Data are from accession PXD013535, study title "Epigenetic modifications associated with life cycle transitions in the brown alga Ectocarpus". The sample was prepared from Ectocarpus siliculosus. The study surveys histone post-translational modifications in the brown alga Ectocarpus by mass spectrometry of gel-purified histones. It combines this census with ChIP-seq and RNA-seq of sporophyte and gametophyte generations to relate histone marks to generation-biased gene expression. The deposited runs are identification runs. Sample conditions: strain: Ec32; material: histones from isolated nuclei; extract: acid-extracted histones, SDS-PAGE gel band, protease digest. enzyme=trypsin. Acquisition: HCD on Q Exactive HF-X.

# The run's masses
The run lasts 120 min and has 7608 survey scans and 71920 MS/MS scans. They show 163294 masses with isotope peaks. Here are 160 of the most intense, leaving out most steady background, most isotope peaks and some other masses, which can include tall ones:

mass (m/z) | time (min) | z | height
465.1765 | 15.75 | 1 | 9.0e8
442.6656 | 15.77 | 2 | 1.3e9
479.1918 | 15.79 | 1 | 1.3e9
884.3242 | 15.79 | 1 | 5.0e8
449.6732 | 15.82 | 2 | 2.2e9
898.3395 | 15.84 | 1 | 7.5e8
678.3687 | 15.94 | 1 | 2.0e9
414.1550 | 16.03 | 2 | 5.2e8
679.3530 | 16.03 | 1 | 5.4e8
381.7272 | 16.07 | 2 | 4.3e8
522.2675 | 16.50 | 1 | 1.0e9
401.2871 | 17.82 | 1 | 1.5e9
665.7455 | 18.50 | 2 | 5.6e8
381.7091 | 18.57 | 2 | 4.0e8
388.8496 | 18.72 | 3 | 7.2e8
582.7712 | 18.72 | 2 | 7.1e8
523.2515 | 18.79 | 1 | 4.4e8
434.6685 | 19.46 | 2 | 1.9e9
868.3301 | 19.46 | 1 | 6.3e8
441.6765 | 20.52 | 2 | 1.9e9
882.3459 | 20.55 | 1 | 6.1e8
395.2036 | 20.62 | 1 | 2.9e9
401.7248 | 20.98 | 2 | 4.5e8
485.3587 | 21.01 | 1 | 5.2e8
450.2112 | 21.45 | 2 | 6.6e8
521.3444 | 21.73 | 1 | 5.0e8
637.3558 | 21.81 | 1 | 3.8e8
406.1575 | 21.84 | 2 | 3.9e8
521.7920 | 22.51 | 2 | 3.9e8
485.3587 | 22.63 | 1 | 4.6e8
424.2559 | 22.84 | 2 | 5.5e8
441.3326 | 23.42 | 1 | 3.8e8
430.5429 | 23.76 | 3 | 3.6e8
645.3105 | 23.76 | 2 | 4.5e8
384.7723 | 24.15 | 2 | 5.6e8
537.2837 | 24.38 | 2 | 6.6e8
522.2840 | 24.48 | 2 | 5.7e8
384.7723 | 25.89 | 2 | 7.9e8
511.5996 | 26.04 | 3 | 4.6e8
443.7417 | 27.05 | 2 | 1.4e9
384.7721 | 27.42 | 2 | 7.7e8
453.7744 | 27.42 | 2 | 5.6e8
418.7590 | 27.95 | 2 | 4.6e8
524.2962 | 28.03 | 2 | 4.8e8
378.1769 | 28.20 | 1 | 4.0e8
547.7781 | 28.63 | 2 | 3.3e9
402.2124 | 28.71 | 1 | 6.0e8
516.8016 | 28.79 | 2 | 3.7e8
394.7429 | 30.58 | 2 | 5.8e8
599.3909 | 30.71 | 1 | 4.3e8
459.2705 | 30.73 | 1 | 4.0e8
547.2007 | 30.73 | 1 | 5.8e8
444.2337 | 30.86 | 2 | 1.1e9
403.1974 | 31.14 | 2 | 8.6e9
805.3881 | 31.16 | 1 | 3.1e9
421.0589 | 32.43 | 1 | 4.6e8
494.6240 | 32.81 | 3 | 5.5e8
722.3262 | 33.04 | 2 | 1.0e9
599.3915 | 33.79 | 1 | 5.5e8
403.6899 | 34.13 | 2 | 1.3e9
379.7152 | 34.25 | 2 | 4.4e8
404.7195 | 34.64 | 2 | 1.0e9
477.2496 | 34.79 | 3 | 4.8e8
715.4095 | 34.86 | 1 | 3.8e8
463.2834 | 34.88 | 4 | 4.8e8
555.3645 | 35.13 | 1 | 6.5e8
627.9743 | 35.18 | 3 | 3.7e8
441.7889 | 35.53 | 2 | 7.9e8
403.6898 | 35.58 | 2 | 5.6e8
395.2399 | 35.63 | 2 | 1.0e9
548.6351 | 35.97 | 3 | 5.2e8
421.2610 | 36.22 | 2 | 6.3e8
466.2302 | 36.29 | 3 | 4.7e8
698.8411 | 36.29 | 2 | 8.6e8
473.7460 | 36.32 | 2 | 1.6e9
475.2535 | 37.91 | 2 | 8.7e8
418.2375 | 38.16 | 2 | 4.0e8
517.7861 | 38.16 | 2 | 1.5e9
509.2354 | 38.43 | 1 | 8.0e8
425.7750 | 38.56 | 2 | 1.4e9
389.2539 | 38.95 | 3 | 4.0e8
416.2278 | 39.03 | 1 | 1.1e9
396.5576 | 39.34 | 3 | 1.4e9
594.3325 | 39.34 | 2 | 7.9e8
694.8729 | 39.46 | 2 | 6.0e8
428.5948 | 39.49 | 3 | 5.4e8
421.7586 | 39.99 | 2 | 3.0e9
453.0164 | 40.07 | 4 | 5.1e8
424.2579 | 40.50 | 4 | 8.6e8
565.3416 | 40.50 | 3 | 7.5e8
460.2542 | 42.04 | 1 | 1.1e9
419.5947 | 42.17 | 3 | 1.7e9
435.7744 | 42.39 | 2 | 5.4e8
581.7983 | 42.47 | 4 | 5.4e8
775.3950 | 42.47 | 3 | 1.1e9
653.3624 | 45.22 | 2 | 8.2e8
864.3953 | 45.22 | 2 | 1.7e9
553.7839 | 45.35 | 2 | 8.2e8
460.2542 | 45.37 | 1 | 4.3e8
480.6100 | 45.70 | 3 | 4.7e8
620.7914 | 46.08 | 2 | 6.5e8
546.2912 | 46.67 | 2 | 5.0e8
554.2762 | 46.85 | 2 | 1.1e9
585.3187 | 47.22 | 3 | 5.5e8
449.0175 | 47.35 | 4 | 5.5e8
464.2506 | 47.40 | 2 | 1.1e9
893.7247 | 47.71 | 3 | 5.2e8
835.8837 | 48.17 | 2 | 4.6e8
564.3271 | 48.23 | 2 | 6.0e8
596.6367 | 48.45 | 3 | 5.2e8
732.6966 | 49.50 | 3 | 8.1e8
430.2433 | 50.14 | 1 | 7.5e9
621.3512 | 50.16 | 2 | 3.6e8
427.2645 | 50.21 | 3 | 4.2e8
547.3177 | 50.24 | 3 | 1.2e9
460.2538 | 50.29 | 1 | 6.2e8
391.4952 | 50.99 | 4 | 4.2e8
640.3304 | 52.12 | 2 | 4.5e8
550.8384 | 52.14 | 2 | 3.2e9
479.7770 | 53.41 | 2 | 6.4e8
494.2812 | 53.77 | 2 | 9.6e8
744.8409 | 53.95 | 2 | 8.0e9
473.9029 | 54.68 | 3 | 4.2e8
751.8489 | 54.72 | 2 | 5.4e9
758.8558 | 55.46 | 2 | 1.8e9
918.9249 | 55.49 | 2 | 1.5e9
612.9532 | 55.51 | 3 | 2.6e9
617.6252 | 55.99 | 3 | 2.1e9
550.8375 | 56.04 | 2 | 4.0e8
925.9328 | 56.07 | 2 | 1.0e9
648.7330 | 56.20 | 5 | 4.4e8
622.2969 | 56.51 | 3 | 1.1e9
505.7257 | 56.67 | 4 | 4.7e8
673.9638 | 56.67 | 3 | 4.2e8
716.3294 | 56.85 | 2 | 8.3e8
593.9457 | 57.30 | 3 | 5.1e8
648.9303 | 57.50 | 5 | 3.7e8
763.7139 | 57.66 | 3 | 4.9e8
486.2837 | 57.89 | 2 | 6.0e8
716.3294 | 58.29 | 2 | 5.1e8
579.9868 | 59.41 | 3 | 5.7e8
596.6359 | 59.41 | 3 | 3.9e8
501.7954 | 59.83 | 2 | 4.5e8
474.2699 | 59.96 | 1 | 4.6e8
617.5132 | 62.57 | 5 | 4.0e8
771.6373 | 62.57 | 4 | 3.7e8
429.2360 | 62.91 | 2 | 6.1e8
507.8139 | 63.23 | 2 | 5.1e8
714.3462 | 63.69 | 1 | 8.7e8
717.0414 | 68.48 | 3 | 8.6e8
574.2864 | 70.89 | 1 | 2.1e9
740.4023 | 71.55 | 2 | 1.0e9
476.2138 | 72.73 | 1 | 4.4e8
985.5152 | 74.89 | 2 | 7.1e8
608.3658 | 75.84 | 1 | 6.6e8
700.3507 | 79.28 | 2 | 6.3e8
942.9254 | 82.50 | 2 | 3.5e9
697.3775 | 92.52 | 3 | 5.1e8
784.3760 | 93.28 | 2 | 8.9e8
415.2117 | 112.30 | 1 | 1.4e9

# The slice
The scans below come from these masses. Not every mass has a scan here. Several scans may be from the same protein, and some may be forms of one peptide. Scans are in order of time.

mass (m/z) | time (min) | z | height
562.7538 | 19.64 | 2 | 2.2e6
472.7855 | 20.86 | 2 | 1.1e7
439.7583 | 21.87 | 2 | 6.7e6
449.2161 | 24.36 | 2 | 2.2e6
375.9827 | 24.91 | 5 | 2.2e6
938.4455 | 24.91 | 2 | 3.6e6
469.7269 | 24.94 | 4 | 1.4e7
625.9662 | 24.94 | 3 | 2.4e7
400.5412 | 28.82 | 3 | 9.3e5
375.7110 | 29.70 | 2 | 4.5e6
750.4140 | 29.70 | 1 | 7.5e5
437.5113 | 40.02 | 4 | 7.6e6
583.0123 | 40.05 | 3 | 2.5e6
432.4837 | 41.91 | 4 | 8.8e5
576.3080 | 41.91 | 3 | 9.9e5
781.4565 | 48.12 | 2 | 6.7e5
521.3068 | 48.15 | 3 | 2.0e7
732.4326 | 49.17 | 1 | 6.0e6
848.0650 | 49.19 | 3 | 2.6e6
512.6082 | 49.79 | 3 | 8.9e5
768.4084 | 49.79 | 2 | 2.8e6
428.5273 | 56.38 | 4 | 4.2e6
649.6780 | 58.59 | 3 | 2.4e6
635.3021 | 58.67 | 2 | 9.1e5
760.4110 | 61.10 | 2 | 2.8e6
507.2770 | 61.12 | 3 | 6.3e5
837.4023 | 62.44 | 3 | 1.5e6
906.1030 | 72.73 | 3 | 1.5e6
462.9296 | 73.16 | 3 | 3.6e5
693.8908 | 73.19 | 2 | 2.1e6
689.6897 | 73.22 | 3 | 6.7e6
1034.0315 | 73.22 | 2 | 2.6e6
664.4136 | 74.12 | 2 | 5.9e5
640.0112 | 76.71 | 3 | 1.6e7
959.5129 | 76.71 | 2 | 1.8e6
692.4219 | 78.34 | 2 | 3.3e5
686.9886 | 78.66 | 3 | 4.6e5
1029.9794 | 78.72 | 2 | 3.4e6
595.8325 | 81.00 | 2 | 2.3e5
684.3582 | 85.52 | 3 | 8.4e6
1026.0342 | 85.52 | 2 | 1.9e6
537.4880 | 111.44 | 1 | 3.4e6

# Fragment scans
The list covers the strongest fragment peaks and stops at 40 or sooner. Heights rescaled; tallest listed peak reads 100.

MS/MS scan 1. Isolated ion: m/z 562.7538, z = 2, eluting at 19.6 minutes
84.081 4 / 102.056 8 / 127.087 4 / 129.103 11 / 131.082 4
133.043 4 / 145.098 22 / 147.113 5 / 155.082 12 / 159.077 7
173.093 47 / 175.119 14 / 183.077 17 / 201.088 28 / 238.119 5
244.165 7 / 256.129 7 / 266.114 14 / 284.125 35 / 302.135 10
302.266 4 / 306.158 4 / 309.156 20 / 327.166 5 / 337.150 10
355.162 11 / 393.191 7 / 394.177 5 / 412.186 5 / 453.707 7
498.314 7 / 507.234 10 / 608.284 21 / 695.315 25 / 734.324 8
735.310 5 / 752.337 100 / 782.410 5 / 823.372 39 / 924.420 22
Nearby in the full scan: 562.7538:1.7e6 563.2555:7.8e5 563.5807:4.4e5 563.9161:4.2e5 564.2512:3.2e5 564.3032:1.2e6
Top hit: EATAGSTNSMR [very high, 99%]
From: Pyruvate kinase (Esi_0349_0012, D7FYR2)
Peak labels:
y1: 175.119
y2: 306.158
y3: 393.191
y4: 507.234
y5: 608.284
y6: 695.315
y7: 752.337
y8: 823.372
y8 2+: 412.186
y9: 924.420
b2: 201.088
b3: 302.135
y7-H2O: 734.324
y7-NH3: 735.310
y9-H2O 2+: 453.707
b2-H2O: 183.077
b3-H2O: 284.125
b4-H2O: 355.162
a1: 102.056
a2: 173.093

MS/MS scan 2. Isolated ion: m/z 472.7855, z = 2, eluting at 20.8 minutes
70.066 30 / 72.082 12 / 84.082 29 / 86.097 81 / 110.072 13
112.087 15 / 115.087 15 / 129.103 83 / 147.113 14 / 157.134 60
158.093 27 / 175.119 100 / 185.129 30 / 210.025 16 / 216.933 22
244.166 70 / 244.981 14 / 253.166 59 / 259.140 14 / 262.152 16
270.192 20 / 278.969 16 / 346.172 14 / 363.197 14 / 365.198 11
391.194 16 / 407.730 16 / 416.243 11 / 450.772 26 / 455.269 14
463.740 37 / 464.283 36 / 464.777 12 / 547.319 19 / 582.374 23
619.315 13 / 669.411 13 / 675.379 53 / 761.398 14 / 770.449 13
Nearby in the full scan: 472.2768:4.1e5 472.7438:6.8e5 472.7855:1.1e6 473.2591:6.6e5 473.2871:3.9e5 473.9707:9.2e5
Top hit: LRQALSTR [very high, 99%]
From: Pyruvate kinase (Esi_0349_0012, D7FYR2)
Peak labels:
y1: 175.119
y3: 363.197
y5: 547.319
y6: 675.379
y7 2+: 416.243
b2: 270.192
b5: 582.374
b6: 669.411
b7: 770.449
y1-NH3: 158.093
y2-NH3: 259.140
y3-NH3: 346.172
y7-NH3 2+: 407.730
b2-NH3: 253.166
internal AL-CO: 157.134
internal AL: 185.129
Imm-L/I: 86.097
Imm-R-NH3: 112.087

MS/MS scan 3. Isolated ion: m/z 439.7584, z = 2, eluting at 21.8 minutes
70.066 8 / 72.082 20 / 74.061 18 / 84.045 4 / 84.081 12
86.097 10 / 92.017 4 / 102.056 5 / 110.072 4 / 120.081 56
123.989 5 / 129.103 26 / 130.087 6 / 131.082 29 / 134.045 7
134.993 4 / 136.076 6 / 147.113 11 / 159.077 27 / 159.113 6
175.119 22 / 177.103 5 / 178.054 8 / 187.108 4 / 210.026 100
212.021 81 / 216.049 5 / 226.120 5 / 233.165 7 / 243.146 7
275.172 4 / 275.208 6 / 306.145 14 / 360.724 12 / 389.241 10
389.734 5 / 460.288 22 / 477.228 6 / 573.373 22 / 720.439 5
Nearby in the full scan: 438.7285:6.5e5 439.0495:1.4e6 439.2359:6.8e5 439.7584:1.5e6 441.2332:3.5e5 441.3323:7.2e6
Top hit: TGFLANKK [very high, 99%]
From: Pyruvate kinase (Esi_0349_0012, D7FYR2)
Peak labels:
y1: 147.113
y2: 275.208
y4: 460.288
y5: 573.373
y6: 720.439
y6 2+: 360.724
b2: 159.077
b3: 306.145
y1-H2O: 129.103
y1-NH3: 130.087
a1: 74.061
a2: 131.082
internal NK: 243.146
Imm-K-NH3: 84.081
Imm-L/I: 86.097
Imm-F: 120.081

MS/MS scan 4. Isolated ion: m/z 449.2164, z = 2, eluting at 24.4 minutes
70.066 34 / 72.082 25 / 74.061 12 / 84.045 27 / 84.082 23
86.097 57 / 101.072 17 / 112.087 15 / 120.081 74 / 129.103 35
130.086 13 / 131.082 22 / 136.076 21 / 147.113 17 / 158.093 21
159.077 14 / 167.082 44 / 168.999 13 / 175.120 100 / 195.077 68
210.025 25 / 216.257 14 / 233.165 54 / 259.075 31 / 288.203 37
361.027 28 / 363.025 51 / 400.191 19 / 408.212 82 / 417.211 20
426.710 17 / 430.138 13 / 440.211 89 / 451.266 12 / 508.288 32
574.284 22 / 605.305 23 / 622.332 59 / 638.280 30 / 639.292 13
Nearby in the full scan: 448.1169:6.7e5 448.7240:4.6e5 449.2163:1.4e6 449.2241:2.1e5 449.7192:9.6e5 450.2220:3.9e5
Top hit: QM[Oxidation]NGYLR [very high, 99%]
From: Pyruvate kinase (Esi_0349_0012, D7FYR2)
Peak labels:
y1: 175.120
y2: 288.203
y3: 451.266
y4: 508.288
y5: 622.332
y1-NH3: 158.093
y5-NH3: 605.305
b2-NH3: 259.075
b4-NH3: 430.138
a1: 101.072
p-H2O 2+: 440.211
Imm-Q-NH3: 84.045
Imm-L/I: 86.097
Imm-R-NH3: 112.087
Imm-Y: 136.076

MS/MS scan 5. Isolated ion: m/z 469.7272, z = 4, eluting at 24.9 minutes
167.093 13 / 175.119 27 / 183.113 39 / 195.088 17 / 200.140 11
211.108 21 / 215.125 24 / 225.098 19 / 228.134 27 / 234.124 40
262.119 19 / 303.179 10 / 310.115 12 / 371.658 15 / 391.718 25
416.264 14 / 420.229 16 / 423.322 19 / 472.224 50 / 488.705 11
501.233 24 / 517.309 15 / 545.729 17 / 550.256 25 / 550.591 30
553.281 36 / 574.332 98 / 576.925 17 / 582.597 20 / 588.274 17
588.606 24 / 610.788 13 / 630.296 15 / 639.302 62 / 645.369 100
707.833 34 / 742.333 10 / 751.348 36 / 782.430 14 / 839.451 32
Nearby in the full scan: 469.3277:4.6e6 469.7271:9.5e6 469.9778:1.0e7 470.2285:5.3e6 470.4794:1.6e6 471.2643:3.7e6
Top hit: LNFSHGDHEGHAGTLQR [very high, 99%]
From: Pyruvate kinase (Esi_0349_0012, D7FYR2)
Peak labels:
y1: 175.119
y2: 303.179
y3: 416.264
y4: 517.309
y5: 574.332
y6: 645.369
y7: 782.430
y7 2+: 391.718
y8: 839.451
y8 2+: 420.229
y10 2+: 553.281
y11 2+: 610.788
y12 2+: 639.302
y13 2+: 707.833
y13 3+: 472.224
y14 2+: 751.348
y14 3+: 501.233
y15 3+: 550.256
y16 3+: 588.274
b2: 228.134
y12-H2O 2+: 630.296
y14-H2O 2+: 742.333
b2-NH3: 211.108
a2: 200.140
internal HG-CO: 167.093
internal HG: 195.088
internal SH: 225.098
internal NF-CO: 234.124
internal NF: 262.119
internal HGD: 310.115
y15 3+ iso1: 550.591
y16 3+ iso1: 588.606

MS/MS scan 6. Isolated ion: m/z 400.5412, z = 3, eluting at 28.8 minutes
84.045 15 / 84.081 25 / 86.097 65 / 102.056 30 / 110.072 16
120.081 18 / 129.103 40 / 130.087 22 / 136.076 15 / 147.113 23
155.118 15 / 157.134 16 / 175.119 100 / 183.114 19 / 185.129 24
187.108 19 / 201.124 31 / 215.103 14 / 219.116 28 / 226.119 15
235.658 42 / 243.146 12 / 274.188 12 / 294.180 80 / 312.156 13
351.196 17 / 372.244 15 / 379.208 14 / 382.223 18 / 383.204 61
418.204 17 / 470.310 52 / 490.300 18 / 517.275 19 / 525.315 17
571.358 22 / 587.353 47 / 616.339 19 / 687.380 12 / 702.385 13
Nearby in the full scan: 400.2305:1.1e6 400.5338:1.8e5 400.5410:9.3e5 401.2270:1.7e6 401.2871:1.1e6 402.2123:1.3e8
Top hit: M[Oxidation]VLGEEGAHIK [low, 60%]
From: Pyruvate kinase (Esi_0349_0012, D7FYR2), if the peptide is right
Peak labels:
y1: 147.113
y5: 525.315
y1-H2O: 129.103
y1-NH3: 130.087
y7-H2O 2+: 383.204
b2-CH4SO: 183.114
a2: 219.116
p-CH4SO 3+: 379.208
Imm-E-H2O: 84.045
Imm-K-NH3: 84.081
Imm-L/I: 86.097
Imm-E: 102.056
Imm-H: 110.072

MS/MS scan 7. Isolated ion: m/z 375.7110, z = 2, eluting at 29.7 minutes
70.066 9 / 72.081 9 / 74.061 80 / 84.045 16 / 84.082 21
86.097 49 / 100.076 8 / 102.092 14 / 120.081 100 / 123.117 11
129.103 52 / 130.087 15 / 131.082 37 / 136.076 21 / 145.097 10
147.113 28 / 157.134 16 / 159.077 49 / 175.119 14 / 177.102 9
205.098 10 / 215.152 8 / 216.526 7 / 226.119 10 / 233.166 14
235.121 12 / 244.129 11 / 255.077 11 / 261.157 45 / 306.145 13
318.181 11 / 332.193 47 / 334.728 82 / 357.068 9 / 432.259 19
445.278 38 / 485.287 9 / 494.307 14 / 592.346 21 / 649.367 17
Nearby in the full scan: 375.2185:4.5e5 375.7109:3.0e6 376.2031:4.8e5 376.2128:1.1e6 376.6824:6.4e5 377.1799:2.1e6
Compared with scan 3, this peptide measures about 128.09 Da lighter. Shared peaks include that scan's b2, b3 and y1. Shifted by that mass: that scan's y4 to 332.193 (y3 here), y5 to 445.278 (y4 here), y6 to 592.346 (y5 here).
Top hit: TGFLANK [very high, 99%]
From: Pyruvate kinase (Esi_0349_0012, D7FYR2)
Peak labels:
y1: 147.113
y2: 261.157
y3: 332.193
y4: 445.278
y5: 592.346
y6: 649.367
b2: 159.077
b3: 306.145
y1-H2O: 129.103
y1-NH3: 130.087
y2-NH3: 244.129
a1: 74.061
a2: 131.082
internal GF-CO: 177.102
internal GF: 205.098
internal GFL: 318.181
Imm-K-NH3: 84.082
Imm-L/I: 86.097
Imm-F: 120.081

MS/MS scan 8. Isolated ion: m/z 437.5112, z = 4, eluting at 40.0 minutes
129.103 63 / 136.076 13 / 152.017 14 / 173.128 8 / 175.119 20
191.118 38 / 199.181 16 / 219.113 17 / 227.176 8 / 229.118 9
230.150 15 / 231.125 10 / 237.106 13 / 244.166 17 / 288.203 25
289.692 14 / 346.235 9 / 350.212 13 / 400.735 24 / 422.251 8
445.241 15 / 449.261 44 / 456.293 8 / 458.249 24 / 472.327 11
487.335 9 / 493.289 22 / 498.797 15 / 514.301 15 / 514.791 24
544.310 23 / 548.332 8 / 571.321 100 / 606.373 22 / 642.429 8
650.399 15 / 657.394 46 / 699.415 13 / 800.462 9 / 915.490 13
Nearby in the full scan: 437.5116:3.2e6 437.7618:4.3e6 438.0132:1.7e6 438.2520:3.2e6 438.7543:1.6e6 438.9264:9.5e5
Top hit: GKHVAILLDTKGPEIR [very high, 99%]
From: Pyruvate kinase (Esi_0349_0012, D7FYR2)
Peak labels:
y1: 175.119
y2: 288.203
y4: 514.301
y5: 571.321
y6: 699.415
y6 2+: 350.212
y7: 800.462
y7 2+: 400.735
y8: 915.490
y8 2+: 458.249
y9 2+: 514.791
b4: 422.251
b5: 493.289
b6: 606.373
internal IL-CO: 199.181
internal IL: 227.176
internal LD: 229.118
internal TK: 230.150

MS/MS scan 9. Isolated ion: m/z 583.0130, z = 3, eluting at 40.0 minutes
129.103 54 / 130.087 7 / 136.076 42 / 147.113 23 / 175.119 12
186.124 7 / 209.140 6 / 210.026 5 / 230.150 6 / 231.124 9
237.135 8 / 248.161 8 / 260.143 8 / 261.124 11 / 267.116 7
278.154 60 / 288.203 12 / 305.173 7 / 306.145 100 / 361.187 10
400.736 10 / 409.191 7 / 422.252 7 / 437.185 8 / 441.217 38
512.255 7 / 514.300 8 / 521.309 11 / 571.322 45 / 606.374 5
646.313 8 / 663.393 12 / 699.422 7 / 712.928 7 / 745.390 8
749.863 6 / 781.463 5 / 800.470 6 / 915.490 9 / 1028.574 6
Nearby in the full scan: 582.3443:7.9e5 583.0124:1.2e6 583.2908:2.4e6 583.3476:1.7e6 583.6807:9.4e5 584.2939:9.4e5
The same neutral mass as scan 8, at another charge and at about the same time. Shared peaks include scan 8's y1, y2, y4, y5, y6, y7, y7 2+ and y8.
Top hit: GKHVAILLDTKGPEIR [very high, 99%]
From: Pyruvate kinase (Esi_0349_0012, D7FYR2)
Peak labels:
y1: 175.119
y2: 288.203
y4: 514.300
y5: 571.322
y6: 699.422
y7: 800.470
y7 2+: 400.736
y8: 915.490
y9: 1028.574
y12 2+: 663.393
y13 2+: 712.928
y14 2+: 781.463
y14 3+: 521.309
b2: 186.124
b4: 422.252
b6: 606.374
b3-H2O: 305.173

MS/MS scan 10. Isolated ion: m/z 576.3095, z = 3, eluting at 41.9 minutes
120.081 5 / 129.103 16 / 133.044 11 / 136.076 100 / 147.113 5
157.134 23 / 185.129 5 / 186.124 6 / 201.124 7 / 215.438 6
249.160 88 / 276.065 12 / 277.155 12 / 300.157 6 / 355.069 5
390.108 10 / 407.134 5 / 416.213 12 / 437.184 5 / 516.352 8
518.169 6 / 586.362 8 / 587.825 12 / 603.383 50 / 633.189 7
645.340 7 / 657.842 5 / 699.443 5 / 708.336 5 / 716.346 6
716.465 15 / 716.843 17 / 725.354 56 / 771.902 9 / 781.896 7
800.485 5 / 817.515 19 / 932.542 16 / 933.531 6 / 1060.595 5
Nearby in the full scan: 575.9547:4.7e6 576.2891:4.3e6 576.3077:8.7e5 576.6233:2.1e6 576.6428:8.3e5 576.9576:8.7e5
Top hit: AIDIGKQN[Deamidated]GWVKPGDK [low, 50%]; alternatively AIDIGKQ[Deamidated]NGWVKPGDK [very low, 10%]
From: Pyruvate kinase (Esi_0349_0012, D7FYR2), if the peptide is right
Peak labels for the first candidate:
y1: 147.113
y4: 416.213
y12 2+: 657.842
y14 2+: 771.902
b2: 185.129
b3: 300.157
y1-H2O: 129.103
b15-H2O 2+: 781.896
a2: 157.134

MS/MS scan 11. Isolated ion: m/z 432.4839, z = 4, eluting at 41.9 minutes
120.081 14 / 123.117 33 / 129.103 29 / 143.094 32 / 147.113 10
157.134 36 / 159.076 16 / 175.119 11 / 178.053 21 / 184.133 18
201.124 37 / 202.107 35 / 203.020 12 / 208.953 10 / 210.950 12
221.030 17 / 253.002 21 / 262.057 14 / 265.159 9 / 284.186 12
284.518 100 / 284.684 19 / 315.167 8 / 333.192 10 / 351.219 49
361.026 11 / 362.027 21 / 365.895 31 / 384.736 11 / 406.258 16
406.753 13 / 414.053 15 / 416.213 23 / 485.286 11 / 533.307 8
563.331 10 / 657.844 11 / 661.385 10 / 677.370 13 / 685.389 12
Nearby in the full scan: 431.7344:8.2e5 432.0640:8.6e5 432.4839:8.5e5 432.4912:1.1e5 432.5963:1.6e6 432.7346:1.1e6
Top hit: AIDIGKQN[Deamidated]GWVKPGDK [very low, 35%]; alternatively AIDIGKQ[Deamidated]NGWVKPGDK [very low, 5%]
From: Pyruvate kinase (Esi_0349_0012, D7FYR2), if the peptide is right
Peak labels for the first candidate:
y1: 147.113
y4: 416.213
y12 2+: 657.844
y1-H2O: 129.103
a2: 157.134

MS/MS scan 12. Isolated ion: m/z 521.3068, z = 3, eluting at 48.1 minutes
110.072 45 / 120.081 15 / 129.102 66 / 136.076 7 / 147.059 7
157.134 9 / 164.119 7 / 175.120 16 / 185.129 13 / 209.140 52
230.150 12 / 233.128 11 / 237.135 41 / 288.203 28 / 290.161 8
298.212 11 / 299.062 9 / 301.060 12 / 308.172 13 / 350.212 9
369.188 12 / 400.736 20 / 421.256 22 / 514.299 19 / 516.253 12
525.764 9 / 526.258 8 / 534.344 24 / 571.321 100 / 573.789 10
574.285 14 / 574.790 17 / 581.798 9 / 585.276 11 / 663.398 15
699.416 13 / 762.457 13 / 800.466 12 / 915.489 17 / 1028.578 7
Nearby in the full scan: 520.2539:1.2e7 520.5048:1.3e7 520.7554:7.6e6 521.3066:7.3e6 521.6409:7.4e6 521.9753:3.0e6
Relative to scan 8, this peptide measures about 185.12 Da lighter. The peaks in common include that scan's y2, y4, y5, y6, y6 2+, y7, y7 2+ and y8. Moved by the same mass: scan 8's b4 to 237.135 (b2 here), b5 to 308.172 (b3 here), b6 to 421.256 (b4 here).
Top hit: HVAILLDTKGPEIR [very high, 99%]
From: Pyruvate kinase (Esi_0349_0012, D7FYR2)
Peak labels:
y1: 175.120
y2: 288.203
y4: 514.299
y5: 571.321
y6: 699.416
y6 2+: 350.212
y7: 800.466
y7 2+: 400.736
y8: 915.489
y9: 1028.578
y12 2+: 663.398
b2: 237.135
b3: 308.172
b4: 421.256
b5: 534.344
b7: 762.457
b3-H2O: 290.161
a2: 209.140
internal AI-CO: 157.134
internal AI: 185.129
internal TK: 230.150
internal AIL: 298.212
Imm-H: 110.072

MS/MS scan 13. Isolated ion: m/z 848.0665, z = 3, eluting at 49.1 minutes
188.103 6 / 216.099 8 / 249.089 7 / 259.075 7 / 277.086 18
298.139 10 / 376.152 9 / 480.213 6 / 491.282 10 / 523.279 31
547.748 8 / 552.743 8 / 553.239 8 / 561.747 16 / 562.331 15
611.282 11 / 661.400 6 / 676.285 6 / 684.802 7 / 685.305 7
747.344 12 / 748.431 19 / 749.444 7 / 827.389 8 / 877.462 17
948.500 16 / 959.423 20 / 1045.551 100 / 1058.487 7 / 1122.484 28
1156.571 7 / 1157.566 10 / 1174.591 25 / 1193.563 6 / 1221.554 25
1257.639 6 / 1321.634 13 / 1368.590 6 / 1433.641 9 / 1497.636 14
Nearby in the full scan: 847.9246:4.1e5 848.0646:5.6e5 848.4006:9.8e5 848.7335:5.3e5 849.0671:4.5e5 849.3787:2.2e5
Top hit: NTVM[Oxidation]REPDYVM[Oxidation]EPAESVASSAVK [very high, 99%]
From: Pyruvate kinase (Esi_0349_0012, D7FYR2)
Peak labels:
y5: 491.282
y9: 877.462
y10: 948.500
y11: 1045.551
y11 2+: 523.279
y12: 1174.591
y13: 1321.634
b2: 216.099
b6: 747.344
b8: 959.423
b8 2+: 480.213
b9: 1122.484
b9 2+: 561.747
b10: 1221.554
b10 2+: 611.282
b11: 1368.590
b11 2+: 684.802
b12: 1497.636
y12-H2O: 1156.571
y12-NH3: 1157.566
y13-CH4SO: 1257.639
b3-NH3: 298.139
b9-CH4SO: 1058.487
b9-H2O 2+: 552.743
b9-NH3 2+: 553.239
b11-NH3 2+: 676.285
b12-CH4SO: 1433.641
a2: 188.103
a10: 1193.563
internal M[Oxidation]E-CO: 249.089
internal M[Oxidation]E-H2O: 259.075
internal M[Oxidation]E: 277.086
internal PDY: 376.152
b11 2+ iso1: 685.305

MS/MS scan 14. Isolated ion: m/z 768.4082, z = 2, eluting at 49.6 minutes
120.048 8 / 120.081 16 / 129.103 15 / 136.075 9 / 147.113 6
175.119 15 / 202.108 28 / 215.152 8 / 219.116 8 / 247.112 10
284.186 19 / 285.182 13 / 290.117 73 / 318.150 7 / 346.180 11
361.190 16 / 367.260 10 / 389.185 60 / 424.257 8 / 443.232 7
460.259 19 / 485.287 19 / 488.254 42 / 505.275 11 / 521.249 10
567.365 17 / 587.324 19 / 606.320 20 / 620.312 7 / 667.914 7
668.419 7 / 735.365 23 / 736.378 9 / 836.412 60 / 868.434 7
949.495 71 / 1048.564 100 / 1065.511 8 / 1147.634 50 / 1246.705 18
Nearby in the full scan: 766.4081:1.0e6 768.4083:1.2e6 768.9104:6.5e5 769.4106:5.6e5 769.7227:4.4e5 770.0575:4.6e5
Top hit: AAM[Oxidation]VVVLTETGTTAR [very high, 99%]
From: Pyruvate kinase (Esi_0349_0012, D7FYR2)
Peak labels:
y1: 175.119
y5: 505.275
y6: 606.320
y7: 735.365
y8: 836.412
y9: 949.495
y10: 1048.564
y11: 1147.634
y12: 1246.705
b3: 290.117
b4: 389.185
b5: 488.254
b6: 587.324
b5-CH4SO: 424.257
a4: 361.190
a5: 460.259
internal M[Oxidation]V-CO: 219.116
internal M[Oxidation]V: 247.112
internal AM[Oxidation]V: 318.150
internal M[Oxidation]VV: 346.180

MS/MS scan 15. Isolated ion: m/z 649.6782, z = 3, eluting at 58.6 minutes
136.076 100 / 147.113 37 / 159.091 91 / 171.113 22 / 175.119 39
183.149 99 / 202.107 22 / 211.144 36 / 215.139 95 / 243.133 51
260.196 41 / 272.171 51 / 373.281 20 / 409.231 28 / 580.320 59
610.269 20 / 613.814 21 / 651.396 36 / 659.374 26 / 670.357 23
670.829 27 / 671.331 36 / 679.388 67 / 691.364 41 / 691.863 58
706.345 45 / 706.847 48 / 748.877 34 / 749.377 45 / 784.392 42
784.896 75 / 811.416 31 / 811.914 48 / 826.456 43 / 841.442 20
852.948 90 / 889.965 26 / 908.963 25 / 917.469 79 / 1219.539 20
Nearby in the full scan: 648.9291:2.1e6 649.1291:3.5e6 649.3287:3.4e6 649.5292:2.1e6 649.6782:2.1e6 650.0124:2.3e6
Top hit: IENQEGIRNYDEILLK [high, 90%]
From: Pyruvate kinase (Esi_0349_0012, D7FYR2)
Peak labels:
y1: 147.113
y2: 260.196
y3: 373.281
y14 2+: 852.948
y15 2+: 917.469
b2: 243.133
y15-NH3 2+: 908.963
a2: 215.139
Imm-Y: 136.076
Likely interfering peptide: RTPPAGVFYQGWSATPIANGSLGHDIHHPR (5+), giving y1 175.119, y2 272.171, y3 409.231, b6 580.320, y5 659.374, b7 679.388, b8 826.456

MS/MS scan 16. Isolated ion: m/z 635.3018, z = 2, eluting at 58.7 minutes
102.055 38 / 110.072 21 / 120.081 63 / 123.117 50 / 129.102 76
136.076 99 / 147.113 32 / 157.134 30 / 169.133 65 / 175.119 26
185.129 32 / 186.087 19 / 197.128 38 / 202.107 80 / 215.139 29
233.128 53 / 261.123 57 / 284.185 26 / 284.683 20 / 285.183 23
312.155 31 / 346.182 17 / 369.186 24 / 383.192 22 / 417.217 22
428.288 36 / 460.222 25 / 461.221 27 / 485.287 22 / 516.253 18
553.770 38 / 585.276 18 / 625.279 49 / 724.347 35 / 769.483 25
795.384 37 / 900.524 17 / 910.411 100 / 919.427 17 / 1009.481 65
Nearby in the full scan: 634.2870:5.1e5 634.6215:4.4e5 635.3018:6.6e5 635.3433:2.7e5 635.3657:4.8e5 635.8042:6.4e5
Top hit: YPVDAVTMMSR [very high, 99%]
From: Pyruvate kinase (Esi_0349_0012, D7FYR2)
Peak labels:
y1: 175.119
y5: 625.279
y6: 724.347
y7: 795.384
y8: 910.411
y9: 1009.481
y10 2+: 553.770
b2: 261.123
a2: 233.128
internal PVD: 312.155
internal PVDA: 383.192
Imm-Y: 136.076

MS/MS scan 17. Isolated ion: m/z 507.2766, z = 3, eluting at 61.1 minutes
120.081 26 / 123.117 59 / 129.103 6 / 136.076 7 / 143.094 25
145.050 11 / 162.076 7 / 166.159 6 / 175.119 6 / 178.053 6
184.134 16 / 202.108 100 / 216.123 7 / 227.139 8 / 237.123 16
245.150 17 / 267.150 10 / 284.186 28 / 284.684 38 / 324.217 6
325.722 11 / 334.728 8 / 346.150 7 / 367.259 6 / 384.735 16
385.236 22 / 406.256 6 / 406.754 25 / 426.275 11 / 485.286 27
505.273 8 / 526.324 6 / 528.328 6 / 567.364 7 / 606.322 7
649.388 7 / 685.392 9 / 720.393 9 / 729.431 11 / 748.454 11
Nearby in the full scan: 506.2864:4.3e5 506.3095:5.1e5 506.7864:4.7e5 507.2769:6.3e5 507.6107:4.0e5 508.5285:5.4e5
Against scan 14, this peptide measures about 15.99 Da lighter. Recurring here: scan 14's y1, y5 and y6.
Top hit: AAMVVVLTETGTTAR [low, 60%]
From: Pyruvate kinase (Esi_0349_0012, D7FYR2), if the peptide is right
Peak labels:
y1: 175.119
y5: 505.273
y6: 606.322

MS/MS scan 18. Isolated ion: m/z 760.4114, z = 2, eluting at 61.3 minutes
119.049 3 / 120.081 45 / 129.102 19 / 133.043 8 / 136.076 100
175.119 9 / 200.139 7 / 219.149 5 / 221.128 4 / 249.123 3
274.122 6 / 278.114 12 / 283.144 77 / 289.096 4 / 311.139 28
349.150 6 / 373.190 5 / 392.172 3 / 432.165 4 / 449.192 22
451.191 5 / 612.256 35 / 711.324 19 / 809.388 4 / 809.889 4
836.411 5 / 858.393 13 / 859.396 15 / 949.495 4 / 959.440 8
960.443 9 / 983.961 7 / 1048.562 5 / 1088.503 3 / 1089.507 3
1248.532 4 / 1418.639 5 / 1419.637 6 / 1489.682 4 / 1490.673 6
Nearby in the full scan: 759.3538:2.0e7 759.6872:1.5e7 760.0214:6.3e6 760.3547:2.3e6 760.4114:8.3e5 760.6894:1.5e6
Relative to scan 14, the neutral mass is about 15.99 Da lighter. The peaks in common include that scan's y1, y8, y9 and y10. Moved by the same mass: that scan's b3 to 274.122, b4 to 373.190.
Top hit: AAMVVVLTETGTTAR [high, 90%]
From: Pyruvate kinase (Esi_0349_0012, D7FYR2)
Peak labels:
y1: 175.119
y8: 836.411
y9: 949.495
y10: 1048.562
b3: 274.122
b4: 373.190

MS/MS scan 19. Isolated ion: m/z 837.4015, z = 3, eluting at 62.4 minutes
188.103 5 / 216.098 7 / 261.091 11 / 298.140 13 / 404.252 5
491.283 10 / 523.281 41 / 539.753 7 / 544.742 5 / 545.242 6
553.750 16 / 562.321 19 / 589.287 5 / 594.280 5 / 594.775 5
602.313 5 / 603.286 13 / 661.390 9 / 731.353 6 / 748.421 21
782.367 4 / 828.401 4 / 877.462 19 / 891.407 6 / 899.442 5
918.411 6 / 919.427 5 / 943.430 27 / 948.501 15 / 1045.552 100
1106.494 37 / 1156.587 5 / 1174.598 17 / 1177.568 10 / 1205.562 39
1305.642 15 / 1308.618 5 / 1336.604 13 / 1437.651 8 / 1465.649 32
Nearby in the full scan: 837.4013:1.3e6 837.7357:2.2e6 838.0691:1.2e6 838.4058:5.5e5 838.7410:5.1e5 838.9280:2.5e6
Against scan 13, the neutral mass is about 31.99 Da lighter. Recurring here: scan 13's b2, y5, y9, y10, y11, y11 2+ and y12. Shifted by that mass: scan 13's b11 to 1336.604, b12 to 1465.649.
Top hit: NTVMREPDYVMEPAESVASSAVK [very high, 99%]
From: Pyruvate kinase (Esi_0349_0012, D7FYR2)
Peak labels:
y4: 404.252
y5: 491.283
y6: 562.321
y7: 661.390
y8: 748.421
y9: 877.462
y10: 948.501
y11: 1045.552
y11 2+: 523.281
y12: 1174.598
y13: 1305.642
b2: 216.098
b5: 602.313
b6: 731.353
b7: 828.401
b8: 943.430
b9: 1106.494
b9 2+: 553.750
b10: 1205.562
b10 2+: 603.286
b11: 1336.604
b12: 1465.649
y12-H2O: 1156.587
b3-NH3: 298.140
b9-H2O 2+: 544.742
b9-NH3 2+: 545.242
b10-H2O 2+: 594.280
b10-NH3 2+: 594.775
a2: 188.103
a10: 1177.568
a11: 1308.618
a12: 1437.651
internal ME: 261.091

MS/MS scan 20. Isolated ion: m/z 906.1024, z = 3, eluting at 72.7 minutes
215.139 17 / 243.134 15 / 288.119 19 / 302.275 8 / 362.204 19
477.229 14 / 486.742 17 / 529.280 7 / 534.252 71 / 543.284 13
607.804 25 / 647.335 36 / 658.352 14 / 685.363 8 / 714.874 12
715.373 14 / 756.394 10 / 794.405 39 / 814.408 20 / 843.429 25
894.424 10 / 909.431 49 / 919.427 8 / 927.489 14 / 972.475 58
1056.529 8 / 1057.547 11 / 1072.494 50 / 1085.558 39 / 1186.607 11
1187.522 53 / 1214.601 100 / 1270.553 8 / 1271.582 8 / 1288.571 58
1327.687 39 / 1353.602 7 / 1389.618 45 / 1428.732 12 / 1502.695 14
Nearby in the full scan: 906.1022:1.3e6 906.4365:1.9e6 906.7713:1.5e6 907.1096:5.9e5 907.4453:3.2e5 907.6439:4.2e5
Top hit: SAELTRGQELELTTDYDFLGDNTK [very high, 99%]
From: Pyruvate kinase (Esi_0349_0012, D7FYR2)
Peak labels:
y3: 362.204
y4: 477.229
y5: 534.252
y6: 647.335
y7: 794.405
y8: 909.431
y9: 1072.494
y10: 1187.522
y11: 1288.571
y12: 1389.618
y13: 1502.695
b3: 288.119
b6: 658.352
b7: 715.373
b8: 843.429
b9: 972.475
b9 2+: 486.742
b10: 1085.558
b10 2+: 543.284
b11: 1214.601
b11 2+: 607.804
b12: 1327.687
b13: 1428.732
b13 2+: 714.874
y11-H2O: 1270.553
b14-H2O 2+: 756.394
a11: 1186.607
internal LT: 215.139
internal EL: 243.134

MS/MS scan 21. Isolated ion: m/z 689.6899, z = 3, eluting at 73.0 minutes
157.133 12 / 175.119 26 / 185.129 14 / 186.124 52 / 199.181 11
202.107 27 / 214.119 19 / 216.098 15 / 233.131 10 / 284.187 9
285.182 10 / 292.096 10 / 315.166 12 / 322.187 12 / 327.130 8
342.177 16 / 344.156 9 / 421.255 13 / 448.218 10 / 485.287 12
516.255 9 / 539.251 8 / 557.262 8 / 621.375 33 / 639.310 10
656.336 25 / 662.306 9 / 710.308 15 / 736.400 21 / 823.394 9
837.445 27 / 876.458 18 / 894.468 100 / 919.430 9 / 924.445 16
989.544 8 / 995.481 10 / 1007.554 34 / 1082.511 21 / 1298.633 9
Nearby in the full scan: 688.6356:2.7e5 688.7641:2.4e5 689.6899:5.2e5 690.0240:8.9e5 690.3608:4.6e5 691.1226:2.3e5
Top hit: NVQSQVIGSM[Oxidation]IGTDSIVFR [very high, 99%]
From: Pyruvate kinase (Esi_0349_0012, D7FYR2)
Peak labels:
y1: 175.119
y2: 322.187
y3: 421.255
y5: 621.375
y6: 736.400
y7: 837.445
y8: 894.468
y9: 1007.554
y12: 1298.633
b2: 214.119
b3: 342.177
b5: 557.262
b6: 656.336
y8-H2O: 876.458
y9-H2O: 989.544
b5-H2O: 539.251
b6-NH3: 639.310
a2: 186.124
internal QS: 216.098
internal GSM[Oxidation]: 292.096
internal VQS: 315.166
internal QSQ: 344.156

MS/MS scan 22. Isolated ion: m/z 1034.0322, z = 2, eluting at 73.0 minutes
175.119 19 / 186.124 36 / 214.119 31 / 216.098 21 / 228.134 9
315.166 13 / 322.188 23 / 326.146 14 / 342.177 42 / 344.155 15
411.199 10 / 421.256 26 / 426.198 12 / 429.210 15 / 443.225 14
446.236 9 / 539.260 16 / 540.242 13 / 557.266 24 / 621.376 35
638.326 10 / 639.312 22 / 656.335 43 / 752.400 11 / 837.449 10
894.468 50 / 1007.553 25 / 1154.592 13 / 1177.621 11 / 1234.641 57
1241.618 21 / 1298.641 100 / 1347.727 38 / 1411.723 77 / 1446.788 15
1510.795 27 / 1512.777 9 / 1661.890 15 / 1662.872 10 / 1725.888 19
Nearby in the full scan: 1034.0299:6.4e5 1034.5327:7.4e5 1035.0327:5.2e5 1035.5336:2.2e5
Same neutral mass as scan 21, in a different charge state and at about the same time. Shared peaks include that scan's y1, y2, y3, y5, y7, y8, y9 and y12.
Top hit: NVQSQVIGSM[Oxidation]IGTDSIVFR [very high, 99%]
From: Pyruvate kinase (Esi_0349_0012, D7FYR2)
Peak labels:
y1: 175.119
y2: 322.188
y3: 421.256
y5: 621.376
y7: 837.449
y8: 894.468
y9: 1007.553
y10: 1154.592
y11: 1241.618
y12: 1298.641
y13: 1411.723
y14: 1510.795
y16: 1725.888
b2: 214.119
b3: 342.177
b4: 429.210
b5: 557.266
b6: 656.335
y11-CH4SO: 1177.621
y12-CH4SO: 1234.641
y13-CH4SO: 1347.727
y14-CH4SO: 1446.788
y16-CH4SO: 1661.890
b4-H2O: 411.199
b5-H2O: 539.260
b5-NH3: 540.242
b6-H2O: 638.326
b6-NH3: 639.312
b7-NH3: 752.400
a2: 186.124
internal QS: 216.098
internal VQ: 228.134
internal VQS: 315.166
internal QSQ-H2O: 326.146
internal QSQ: 344.155
internal VQSQ: 443.225

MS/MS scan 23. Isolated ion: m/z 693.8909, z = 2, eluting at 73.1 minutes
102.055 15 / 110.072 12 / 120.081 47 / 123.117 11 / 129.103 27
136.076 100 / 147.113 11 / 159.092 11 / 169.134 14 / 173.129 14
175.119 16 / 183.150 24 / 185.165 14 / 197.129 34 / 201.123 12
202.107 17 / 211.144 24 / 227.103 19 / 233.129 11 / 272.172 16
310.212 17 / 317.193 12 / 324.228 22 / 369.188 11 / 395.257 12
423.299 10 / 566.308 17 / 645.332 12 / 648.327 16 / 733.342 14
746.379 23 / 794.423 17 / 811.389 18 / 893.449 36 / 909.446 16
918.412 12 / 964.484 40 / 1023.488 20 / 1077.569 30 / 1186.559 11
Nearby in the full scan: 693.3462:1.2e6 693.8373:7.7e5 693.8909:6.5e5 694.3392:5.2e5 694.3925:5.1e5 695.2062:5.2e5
Top hit: VPILAFTAAADAAR [very high, 99%]
From: Pyruvate kinase (Esi_0349_0012, D7FYR2)
Peak labels:
y1: 175.119
y3: 317.193
y7: 645.332
y8: 746.379
y9: 893.449
y10: 964.484
y11: 1077.569
b2: 197.129
b3: 310.212
b4: 423.299
a2: 169.134
internal PIL: 324.228
Imm-F: 120.081

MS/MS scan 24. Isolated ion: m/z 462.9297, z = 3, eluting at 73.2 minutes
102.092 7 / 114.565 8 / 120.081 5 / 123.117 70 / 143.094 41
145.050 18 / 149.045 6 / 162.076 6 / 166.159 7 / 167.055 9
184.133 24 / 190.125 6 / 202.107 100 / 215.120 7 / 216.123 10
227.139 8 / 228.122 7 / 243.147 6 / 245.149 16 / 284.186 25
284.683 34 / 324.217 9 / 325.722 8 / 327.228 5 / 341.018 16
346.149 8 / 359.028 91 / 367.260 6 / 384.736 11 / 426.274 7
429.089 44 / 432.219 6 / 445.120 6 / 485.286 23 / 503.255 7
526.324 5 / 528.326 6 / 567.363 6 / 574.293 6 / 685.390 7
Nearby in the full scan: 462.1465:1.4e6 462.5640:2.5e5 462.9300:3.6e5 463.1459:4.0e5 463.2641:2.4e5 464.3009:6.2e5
Top hit: VPILAFTAAADAAR [low, 60%]
From: Pyruvate kinase (Esi_0349_0012, D7FYR2), if the peptide is right
Peak labels:
y4: 432.219
y5: 503.255
y6: 574.293
Imm-F: 120.081

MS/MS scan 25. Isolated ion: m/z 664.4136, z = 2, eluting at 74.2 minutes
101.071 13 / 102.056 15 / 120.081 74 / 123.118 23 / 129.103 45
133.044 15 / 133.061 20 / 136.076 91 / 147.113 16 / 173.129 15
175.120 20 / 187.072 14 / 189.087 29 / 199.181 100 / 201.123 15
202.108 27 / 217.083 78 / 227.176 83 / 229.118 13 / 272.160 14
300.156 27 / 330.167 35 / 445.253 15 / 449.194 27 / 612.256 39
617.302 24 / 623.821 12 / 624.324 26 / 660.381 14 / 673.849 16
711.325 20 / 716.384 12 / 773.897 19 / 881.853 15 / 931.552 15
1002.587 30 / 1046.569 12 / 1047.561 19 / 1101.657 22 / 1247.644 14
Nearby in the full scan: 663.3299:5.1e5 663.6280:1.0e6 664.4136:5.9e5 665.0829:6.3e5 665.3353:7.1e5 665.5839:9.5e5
Top hit: ILVADGSLVLTVK [high, 90%]
From: Pyruvate kinase (Esi_0349_0012, D7FYR2)
Peak labels:
y1: 147.113
y9: 931.552
y10: 1002.587
y11: 1101.657
b2: 227.176
y1-H2O: 129.103
a2: 199.181
Likely interfering peptide: SELIDAIAESADISKAAAGR (3+), giving y1 175.120, b2 217.083, b3 330.167, y5 445.253, y7 660.381, y11 1046.569

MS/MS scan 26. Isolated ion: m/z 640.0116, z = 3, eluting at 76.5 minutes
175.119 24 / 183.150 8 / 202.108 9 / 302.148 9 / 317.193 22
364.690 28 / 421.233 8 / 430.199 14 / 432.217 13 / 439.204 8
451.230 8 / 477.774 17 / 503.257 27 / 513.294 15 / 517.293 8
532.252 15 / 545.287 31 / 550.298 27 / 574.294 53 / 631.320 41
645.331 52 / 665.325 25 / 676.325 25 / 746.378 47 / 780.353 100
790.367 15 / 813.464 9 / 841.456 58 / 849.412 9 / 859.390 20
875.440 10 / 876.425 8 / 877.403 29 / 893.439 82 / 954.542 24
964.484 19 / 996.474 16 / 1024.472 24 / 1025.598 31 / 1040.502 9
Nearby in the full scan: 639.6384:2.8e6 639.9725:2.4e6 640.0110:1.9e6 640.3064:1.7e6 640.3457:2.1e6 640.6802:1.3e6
Against scan 23, this peptide measures about 531.25 Da heavier. The peaks in common include that scan's y1, y3, y7, y8, y9 and y10. Shifted by that mass: that scan's b3 to 841.456 (b7 here), b4 to 954.542 (b8 here).
Top hit: YRPDVPILAFTAAADAAR [very high, 99%]
From: Pyruvate kinase (Esi_0349_0012, D7FYR2)
Peak labels:
y1: 175.119
y3: 317.193
y4: 432.217
y5: 503.257
y6: 574.294
y7: 645.331
y8: 746.378
y9: 893.439
y10: 964.484
b4: 532.252
b5: 631.320
b6 2+: 364.690
b7: 841.456
b7 2+: 421.233
b8: 954.542
b8 2+: 477.774
b9 2+: 513.294
y9-H2O: 875.440
y9-NH3: 876.425
a7: 813.464

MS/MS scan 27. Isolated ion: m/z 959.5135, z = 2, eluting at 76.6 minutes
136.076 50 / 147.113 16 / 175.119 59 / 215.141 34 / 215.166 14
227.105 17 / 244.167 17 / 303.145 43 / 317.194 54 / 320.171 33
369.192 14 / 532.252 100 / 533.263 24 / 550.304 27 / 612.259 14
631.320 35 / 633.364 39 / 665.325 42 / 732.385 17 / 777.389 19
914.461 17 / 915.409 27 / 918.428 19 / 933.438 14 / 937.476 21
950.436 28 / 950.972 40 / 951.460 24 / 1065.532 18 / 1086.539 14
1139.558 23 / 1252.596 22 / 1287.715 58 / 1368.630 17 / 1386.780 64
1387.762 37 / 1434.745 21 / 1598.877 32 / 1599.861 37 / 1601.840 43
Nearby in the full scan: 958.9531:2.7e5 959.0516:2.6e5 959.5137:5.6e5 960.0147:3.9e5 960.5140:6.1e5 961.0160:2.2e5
The same neutral mass as scan 26, at another charge and at about the same time. Shared peaks include that scan's b4, b5, y1 and y3.
Top hit: YRPDVPILAFTAAADAAR [high, 90%]
From: Pyruvate kinase (Esi_0349_0012, D7FYR2)
Peak labels:
y1: 175.119
y3: 317.194
y13: 1287.715
y14: 1386.780
y16: 1598.877
b2: 320.171
b4: 532.252
b5: 631.320
b15: 1601.840
b2-NH3: 303.145
internal RPD: 369.192
Imm-Y: 136.076

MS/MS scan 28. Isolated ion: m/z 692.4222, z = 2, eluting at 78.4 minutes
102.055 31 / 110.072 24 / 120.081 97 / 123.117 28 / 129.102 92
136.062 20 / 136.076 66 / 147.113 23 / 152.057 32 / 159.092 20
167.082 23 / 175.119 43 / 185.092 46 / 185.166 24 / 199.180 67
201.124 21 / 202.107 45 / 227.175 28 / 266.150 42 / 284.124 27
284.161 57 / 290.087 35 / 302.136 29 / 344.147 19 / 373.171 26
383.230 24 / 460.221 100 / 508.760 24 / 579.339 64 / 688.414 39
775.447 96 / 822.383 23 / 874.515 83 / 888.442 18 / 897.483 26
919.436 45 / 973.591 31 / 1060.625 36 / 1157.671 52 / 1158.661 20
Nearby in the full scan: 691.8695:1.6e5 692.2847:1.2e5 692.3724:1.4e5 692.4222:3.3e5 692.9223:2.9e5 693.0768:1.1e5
Top hit: LIPSVVSGPFIVR [very high, 99%]
From: Protein ENHANCED DISEASE RESISTANCE 2 C-terminal domain-containing protein (Esi_0046_0112, D7G1Z5)
Peak labels:
y1: 175.119
y6: 688.414
y7: 775.447
y8: 874.515
y9: 973.591
y10: 1060.625
y11: 1157.671
y11 2+: 579.339
b2: 227.175
a2: 199.180
internal PSV-H2O: 266.150
internal PSV: 284.161
internal PSVV: 383.230
Imm-F: 120.081

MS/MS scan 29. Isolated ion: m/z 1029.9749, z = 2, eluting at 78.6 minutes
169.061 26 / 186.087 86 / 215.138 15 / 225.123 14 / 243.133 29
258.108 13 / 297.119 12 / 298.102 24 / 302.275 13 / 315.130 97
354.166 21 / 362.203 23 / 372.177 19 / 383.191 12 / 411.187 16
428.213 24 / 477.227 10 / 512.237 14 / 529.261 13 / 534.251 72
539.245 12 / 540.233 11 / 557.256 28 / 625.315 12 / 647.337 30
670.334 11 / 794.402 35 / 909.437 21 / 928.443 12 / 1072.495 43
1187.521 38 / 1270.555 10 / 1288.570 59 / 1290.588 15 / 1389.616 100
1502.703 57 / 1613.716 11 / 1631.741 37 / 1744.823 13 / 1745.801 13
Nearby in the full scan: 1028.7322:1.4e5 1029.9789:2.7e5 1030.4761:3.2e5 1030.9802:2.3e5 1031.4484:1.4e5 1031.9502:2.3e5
Against scan 20, this peptide measures about 657.35 Da lighter. Shared peaks include that scan's y6, y7, y8, y9, y10, y11, y12 and y13. Moved by the same mass: scan 20's b9 to 315.130 (b3 here), b10 to 428.213 (b4 here), b11 to 557.256 (b5 here), b12 to 670.334 (b6 here).
Top hit: GQELELTTDYDFLGDNTK [very high, 99%]
From: Pyruvate kinase (Esi_0349_0012, D7FYR2)
Peak labels:
y3: 362.203
y4: 477.227
y5: 534.251
y6: 647.337
y7: 794.402
y8: 909.437
y9: 1072.495
y10: 1187.521
y11: 1288.570
y12: 1389.616
y13: 1502.703
y14: 1631.741
y15: 1744.823
b2: 186.087
b3: 315.130
b4: 428.213
b5: 557.256
b6: 670.334
y11-H2O: 1270.555
y14-H2O: 1613.716
b2-NH3: 169.061
b3-H2O: 297.119
b3-NH3: 298.102
b4-NH3: 411.187
b5-H2O: 539.245
b5-NH3: 540.233
a5: 529.261
internal LT: 215.138
internal EL-H2O: 225.123
internal EL: 243.133
internal QE: 258.108
internal ELE-H2O: 354.166
internal ELE: 372.177

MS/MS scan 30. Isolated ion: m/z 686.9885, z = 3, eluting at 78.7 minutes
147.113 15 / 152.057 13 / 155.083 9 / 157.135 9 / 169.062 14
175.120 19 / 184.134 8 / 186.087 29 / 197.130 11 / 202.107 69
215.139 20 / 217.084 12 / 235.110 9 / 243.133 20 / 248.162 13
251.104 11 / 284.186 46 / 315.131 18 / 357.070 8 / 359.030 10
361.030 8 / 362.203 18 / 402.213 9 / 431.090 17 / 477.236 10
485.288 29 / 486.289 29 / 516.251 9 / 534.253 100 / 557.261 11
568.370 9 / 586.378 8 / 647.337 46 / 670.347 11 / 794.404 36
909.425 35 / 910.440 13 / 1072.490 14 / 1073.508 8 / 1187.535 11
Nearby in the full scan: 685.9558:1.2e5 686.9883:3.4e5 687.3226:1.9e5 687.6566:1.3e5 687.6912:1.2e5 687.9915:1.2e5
Same neutral mass as scan 29, in a different charge state and at about the same time. Shared peaks include scan 29's y3, y4, y5, y6, y7, y8, y9 and y10.
Top hit: GQELELTTDYDFLGDNTK [very high, 99%]
From: Pyruvate kinase (Esi_0349_0012, D7FYR2)
Peak labels:
y1: 147.113
y2: 248.162
y3: 362.203
y4: 477.236
y5: 534.253
y6: 647.337
y7: 794.404
y8: 909.425
y9: 1072.490
y10: 1187.535
b2: 186.087
b3: 315.131
b5: 557.261
b6: 670.347
y5-H2O: 516.251
b2-NH3: 169.062
internal LT-H2O: 197.130
internal LT: 215.139
internal TD: 217.084
internal EL: 243.133

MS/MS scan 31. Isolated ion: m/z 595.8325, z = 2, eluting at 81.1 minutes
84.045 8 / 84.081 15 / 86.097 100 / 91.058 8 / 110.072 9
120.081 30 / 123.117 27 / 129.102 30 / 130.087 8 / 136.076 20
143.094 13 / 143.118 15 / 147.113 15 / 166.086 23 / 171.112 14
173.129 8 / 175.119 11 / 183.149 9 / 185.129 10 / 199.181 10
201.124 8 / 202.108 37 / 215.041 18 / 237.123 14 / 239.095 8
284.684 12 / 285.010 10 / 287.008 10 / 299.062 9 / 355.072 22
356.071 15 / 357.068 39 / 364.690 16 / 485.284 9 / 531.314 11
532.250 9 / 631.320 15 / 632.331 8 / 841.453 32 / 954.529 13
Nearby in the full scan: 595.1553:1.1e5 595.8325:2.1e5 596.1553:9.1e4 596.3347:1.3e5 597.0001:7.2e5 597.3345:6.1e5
Relative to scan 26, the neutral mass is about 727.36 Da lighter. Shared peaks include that scan's b4, b5, b6 2+ and b7. Moved by the same mass: scan 26's y10 to 237.123 (y2 here).
Top hit: YRPDVPILAF [very high, 99%]
From: Pyruvate kinase (Esi_0349_0012, D7FYR2)
Peak labels:
y1: 166.086
y2: 237.123
b4: 532.250
b5: 631.320
b6 2+: 364.690
b7: 841.453
Imm-L/I: 86.097
Imm-F: 120.081
Imm-Y: 136.076

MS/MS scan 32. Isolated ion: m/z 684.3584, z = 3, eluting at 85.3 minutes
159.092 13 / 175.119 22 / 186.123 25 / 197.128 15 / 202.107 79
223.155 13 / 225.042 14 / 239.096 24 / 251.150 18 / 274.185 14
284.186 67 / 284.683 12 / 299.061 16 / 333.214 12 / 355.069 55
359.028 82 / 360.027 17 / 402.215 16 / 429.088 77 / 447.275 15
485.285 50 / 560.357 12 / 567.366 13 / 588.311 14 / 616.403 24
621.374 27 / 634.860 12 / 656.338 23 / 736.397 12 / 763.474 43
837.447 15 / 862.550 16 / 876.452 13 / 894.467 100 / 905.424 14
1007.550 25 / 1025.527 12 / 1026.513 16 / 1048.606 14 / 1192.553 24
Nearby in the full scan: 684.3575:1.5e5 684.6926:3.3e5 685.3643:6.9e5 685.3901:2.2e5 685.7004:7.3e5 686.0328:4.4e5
Relative to scan 21, the neutral mass is about 15.99 Da lighter. Recurring here: that scan's b6, y1, y5, y6, y7, y8 and y9.
Top hit: NVQSQVIGSMIGTDSIVFR [high, 90%]
From: Pyruvate kinase (Esi_0349_0012, D7FYR2)
Peak labels:
y1: 175.119
y5: 621.374
y6: 736.397
y7: 837.447
y8: 894.467
y9: 1007.550
b6: 656.338
y8-H2O: 876.452
b10-H2O: 1026.513
a2: 186.123

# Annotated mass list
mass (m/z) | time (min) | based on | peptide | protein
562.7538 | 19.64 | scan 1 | EATAGSTNSMR | Pyruvate kinase (D7FYR2)
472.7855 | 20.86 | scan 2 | LRQALSTR | Pyruvate kinase (D7FYR2)
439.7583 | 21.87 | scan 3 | TGFLANKK | Pyruvate kinase (D7FYR2)
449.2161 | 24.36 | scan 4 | QM[Oxidation]NGYLR | Pyruvate kinase (D7FYR2)
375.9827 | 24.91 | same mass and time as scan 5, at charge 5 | LNFSHGDHEGHAGTLQR | Pyruvate kinase (D7FYR2)
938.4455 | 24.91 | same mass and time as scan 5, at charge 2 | LNFSHGDHEGHAGTLQR | Pyruvate kinase (D7FYR2)
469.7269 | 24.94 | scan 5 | LNFSHGDHEGHAGTLQR | Pyruvate kinase (D7FYR2)
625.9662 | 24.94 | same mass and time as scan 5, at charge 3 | LNFSHGDHEGHAGTLQR | Pyruvate kinase (D7FYR2)
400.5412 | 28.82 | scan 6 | M[Oxidation]VLGEEGAHIK (uncertain) | Pyruvate kinase (D7FYR2), if the peptide is right
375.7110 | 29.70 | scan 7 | TGFLANK | Pyruvate kinase (D7FYR2)
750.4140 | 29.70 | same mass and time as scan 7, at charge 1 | TGFLANK | Pyruvate kinase (D7FYR2)
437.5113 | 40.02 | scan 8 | GKHVAILLDTKGPEIR | Pyruvate kinase (D7FYR2)
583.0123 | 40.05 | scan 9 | GKHVAILLDTKGPEIR | Pyruvate kinase (D7FYR2)
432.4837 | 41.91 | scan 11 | AIDIGKQN[Deamidated]GWVKPGDK (only a guess) | Pyruvate kinase (D7FYR2), if the peptide is right
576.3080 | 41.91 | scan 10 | AIDIGKQN[Deamidated]GWVKPGDK (uncertain) | Pyruvate kinase (D7FYR2), if the peptide is right
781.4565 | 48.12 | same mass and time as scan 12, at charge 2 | HVAILLDTKGPEIR | Pyruvate kinase (D7FYR2)
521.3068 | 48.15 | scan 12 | HVAILLDTKGPEIR | Pyruvate kinase (D7FYR2)
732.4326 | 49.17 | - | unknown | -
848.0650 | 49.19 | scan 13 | NTVM[Oxidation]REPDYVM[Oxidation]EPAESVASSAVK | Pyruvate kinase (D7FYR2)
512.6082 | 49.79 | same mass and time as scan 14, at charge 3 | AAM[Oxidation]VVVLTETGTTAR | Pyruvate kinase (D7FYR2)
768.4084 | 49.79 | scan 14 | AAM[Oxidation]VVVLTETGTTAR | Pyruvate kinase (D7FYR2)
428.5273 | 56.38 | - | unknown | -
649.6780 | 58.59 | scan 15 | IENQEGIRNYDEILLK | Pyruvate kinase (D7FYR2)
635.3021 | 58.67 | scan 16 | YPVDAVTMMSR | Pyruvate kinase (D7FYR2)
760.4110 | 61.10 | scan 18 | AAMVVVLTETGTTAR | Pyruvate kinase (D7FYR2)
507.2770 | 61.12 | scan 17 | AAMVVVLTETGTTAR (uncertain) | Pyruvate kinase (D7FYR2), if the peptide is right
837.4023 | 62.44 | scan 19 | NTVMREPDYVMEPAESVASSAVK | Pyruvate kinase (D7FYR2)
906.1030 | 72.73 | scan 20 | SAELTRGQELELTTDYDFLGDNTK | Pyruvate kinase (D7FYR2)
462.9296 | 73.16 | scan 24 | VPILAFTAAADAAR (uncertain) | Pyruvate kinase (D7FYR2), if the peptide is right
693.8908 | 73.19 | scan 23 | VPILAFTAAADAAR | Pyruvate kinase (D7FYR2)
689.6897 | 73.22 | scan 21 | NVQSQVIGSM[Oxidation]IGTDSIVFR | Pyruvate kinase (D7FYR2)
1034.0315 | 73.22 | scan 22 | NVQSQVIGSM[Oxidation]IGTDSIVFR | Pyruvate kinase (D7FYR2)
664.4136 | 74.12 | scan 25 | ILVADGSLVLTVK | Pyruvate kinase (D7FYR2)
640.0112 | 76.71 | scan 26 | YRPDVPILAFTAAADAAR | Pyruvate kinase (D7FYR2)
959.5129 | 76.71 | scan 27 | YRPDVPILAFTAAADAAR | Pyruvate kinase (D7FYR2)
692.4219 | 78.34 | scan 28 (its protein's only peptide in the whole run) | LIPSVVSGPFIVR | Protein ENHANCED DISEASE RESISTANCE 2 C-terminal domain-containing protein (D7G1Z5) (rests on one peptide)
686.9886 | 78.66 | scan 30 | GQELELTTDYDFLGDNTK | Pyruvate kinase (D7FYR2)
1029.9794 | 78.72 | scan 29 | GQELELTTDYDFLGDNTK | Pyruvate kinase (D7FYR2)
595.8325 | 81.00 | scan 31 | YRPDVPILAF | Pyruvate kinase (D7FYR2)
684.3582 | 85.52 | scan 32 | NVQSQVIGSMIGTDSIVFR | Pyruvate kinase (D7FYR2)
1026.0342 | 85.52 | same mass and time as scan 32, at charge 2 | NVQSQVIGSMIGTDSIVFR | Pyruvate kinase (D7FYR2)
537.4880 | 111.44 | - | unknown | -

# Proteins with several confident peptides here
- Scans 1, 2, 3, 4, 5, 7, 8, 9, 12, 13, 14, 15, 16, 18, 19, 20, 21, 22, 23, 25, 26, 27, 29, 30, 31 and 32: 19 peptides of Pyruvate kinase (Esi_0349_0012, D7FYR2). These scans cover residues 55-79, 81-128, 146-158, 244-259, 343-353, 373-395, 402-416, 421-464 and 489-499 of its 504 residues. Scans 6, 10, 11, 17 and 24 may belong here too.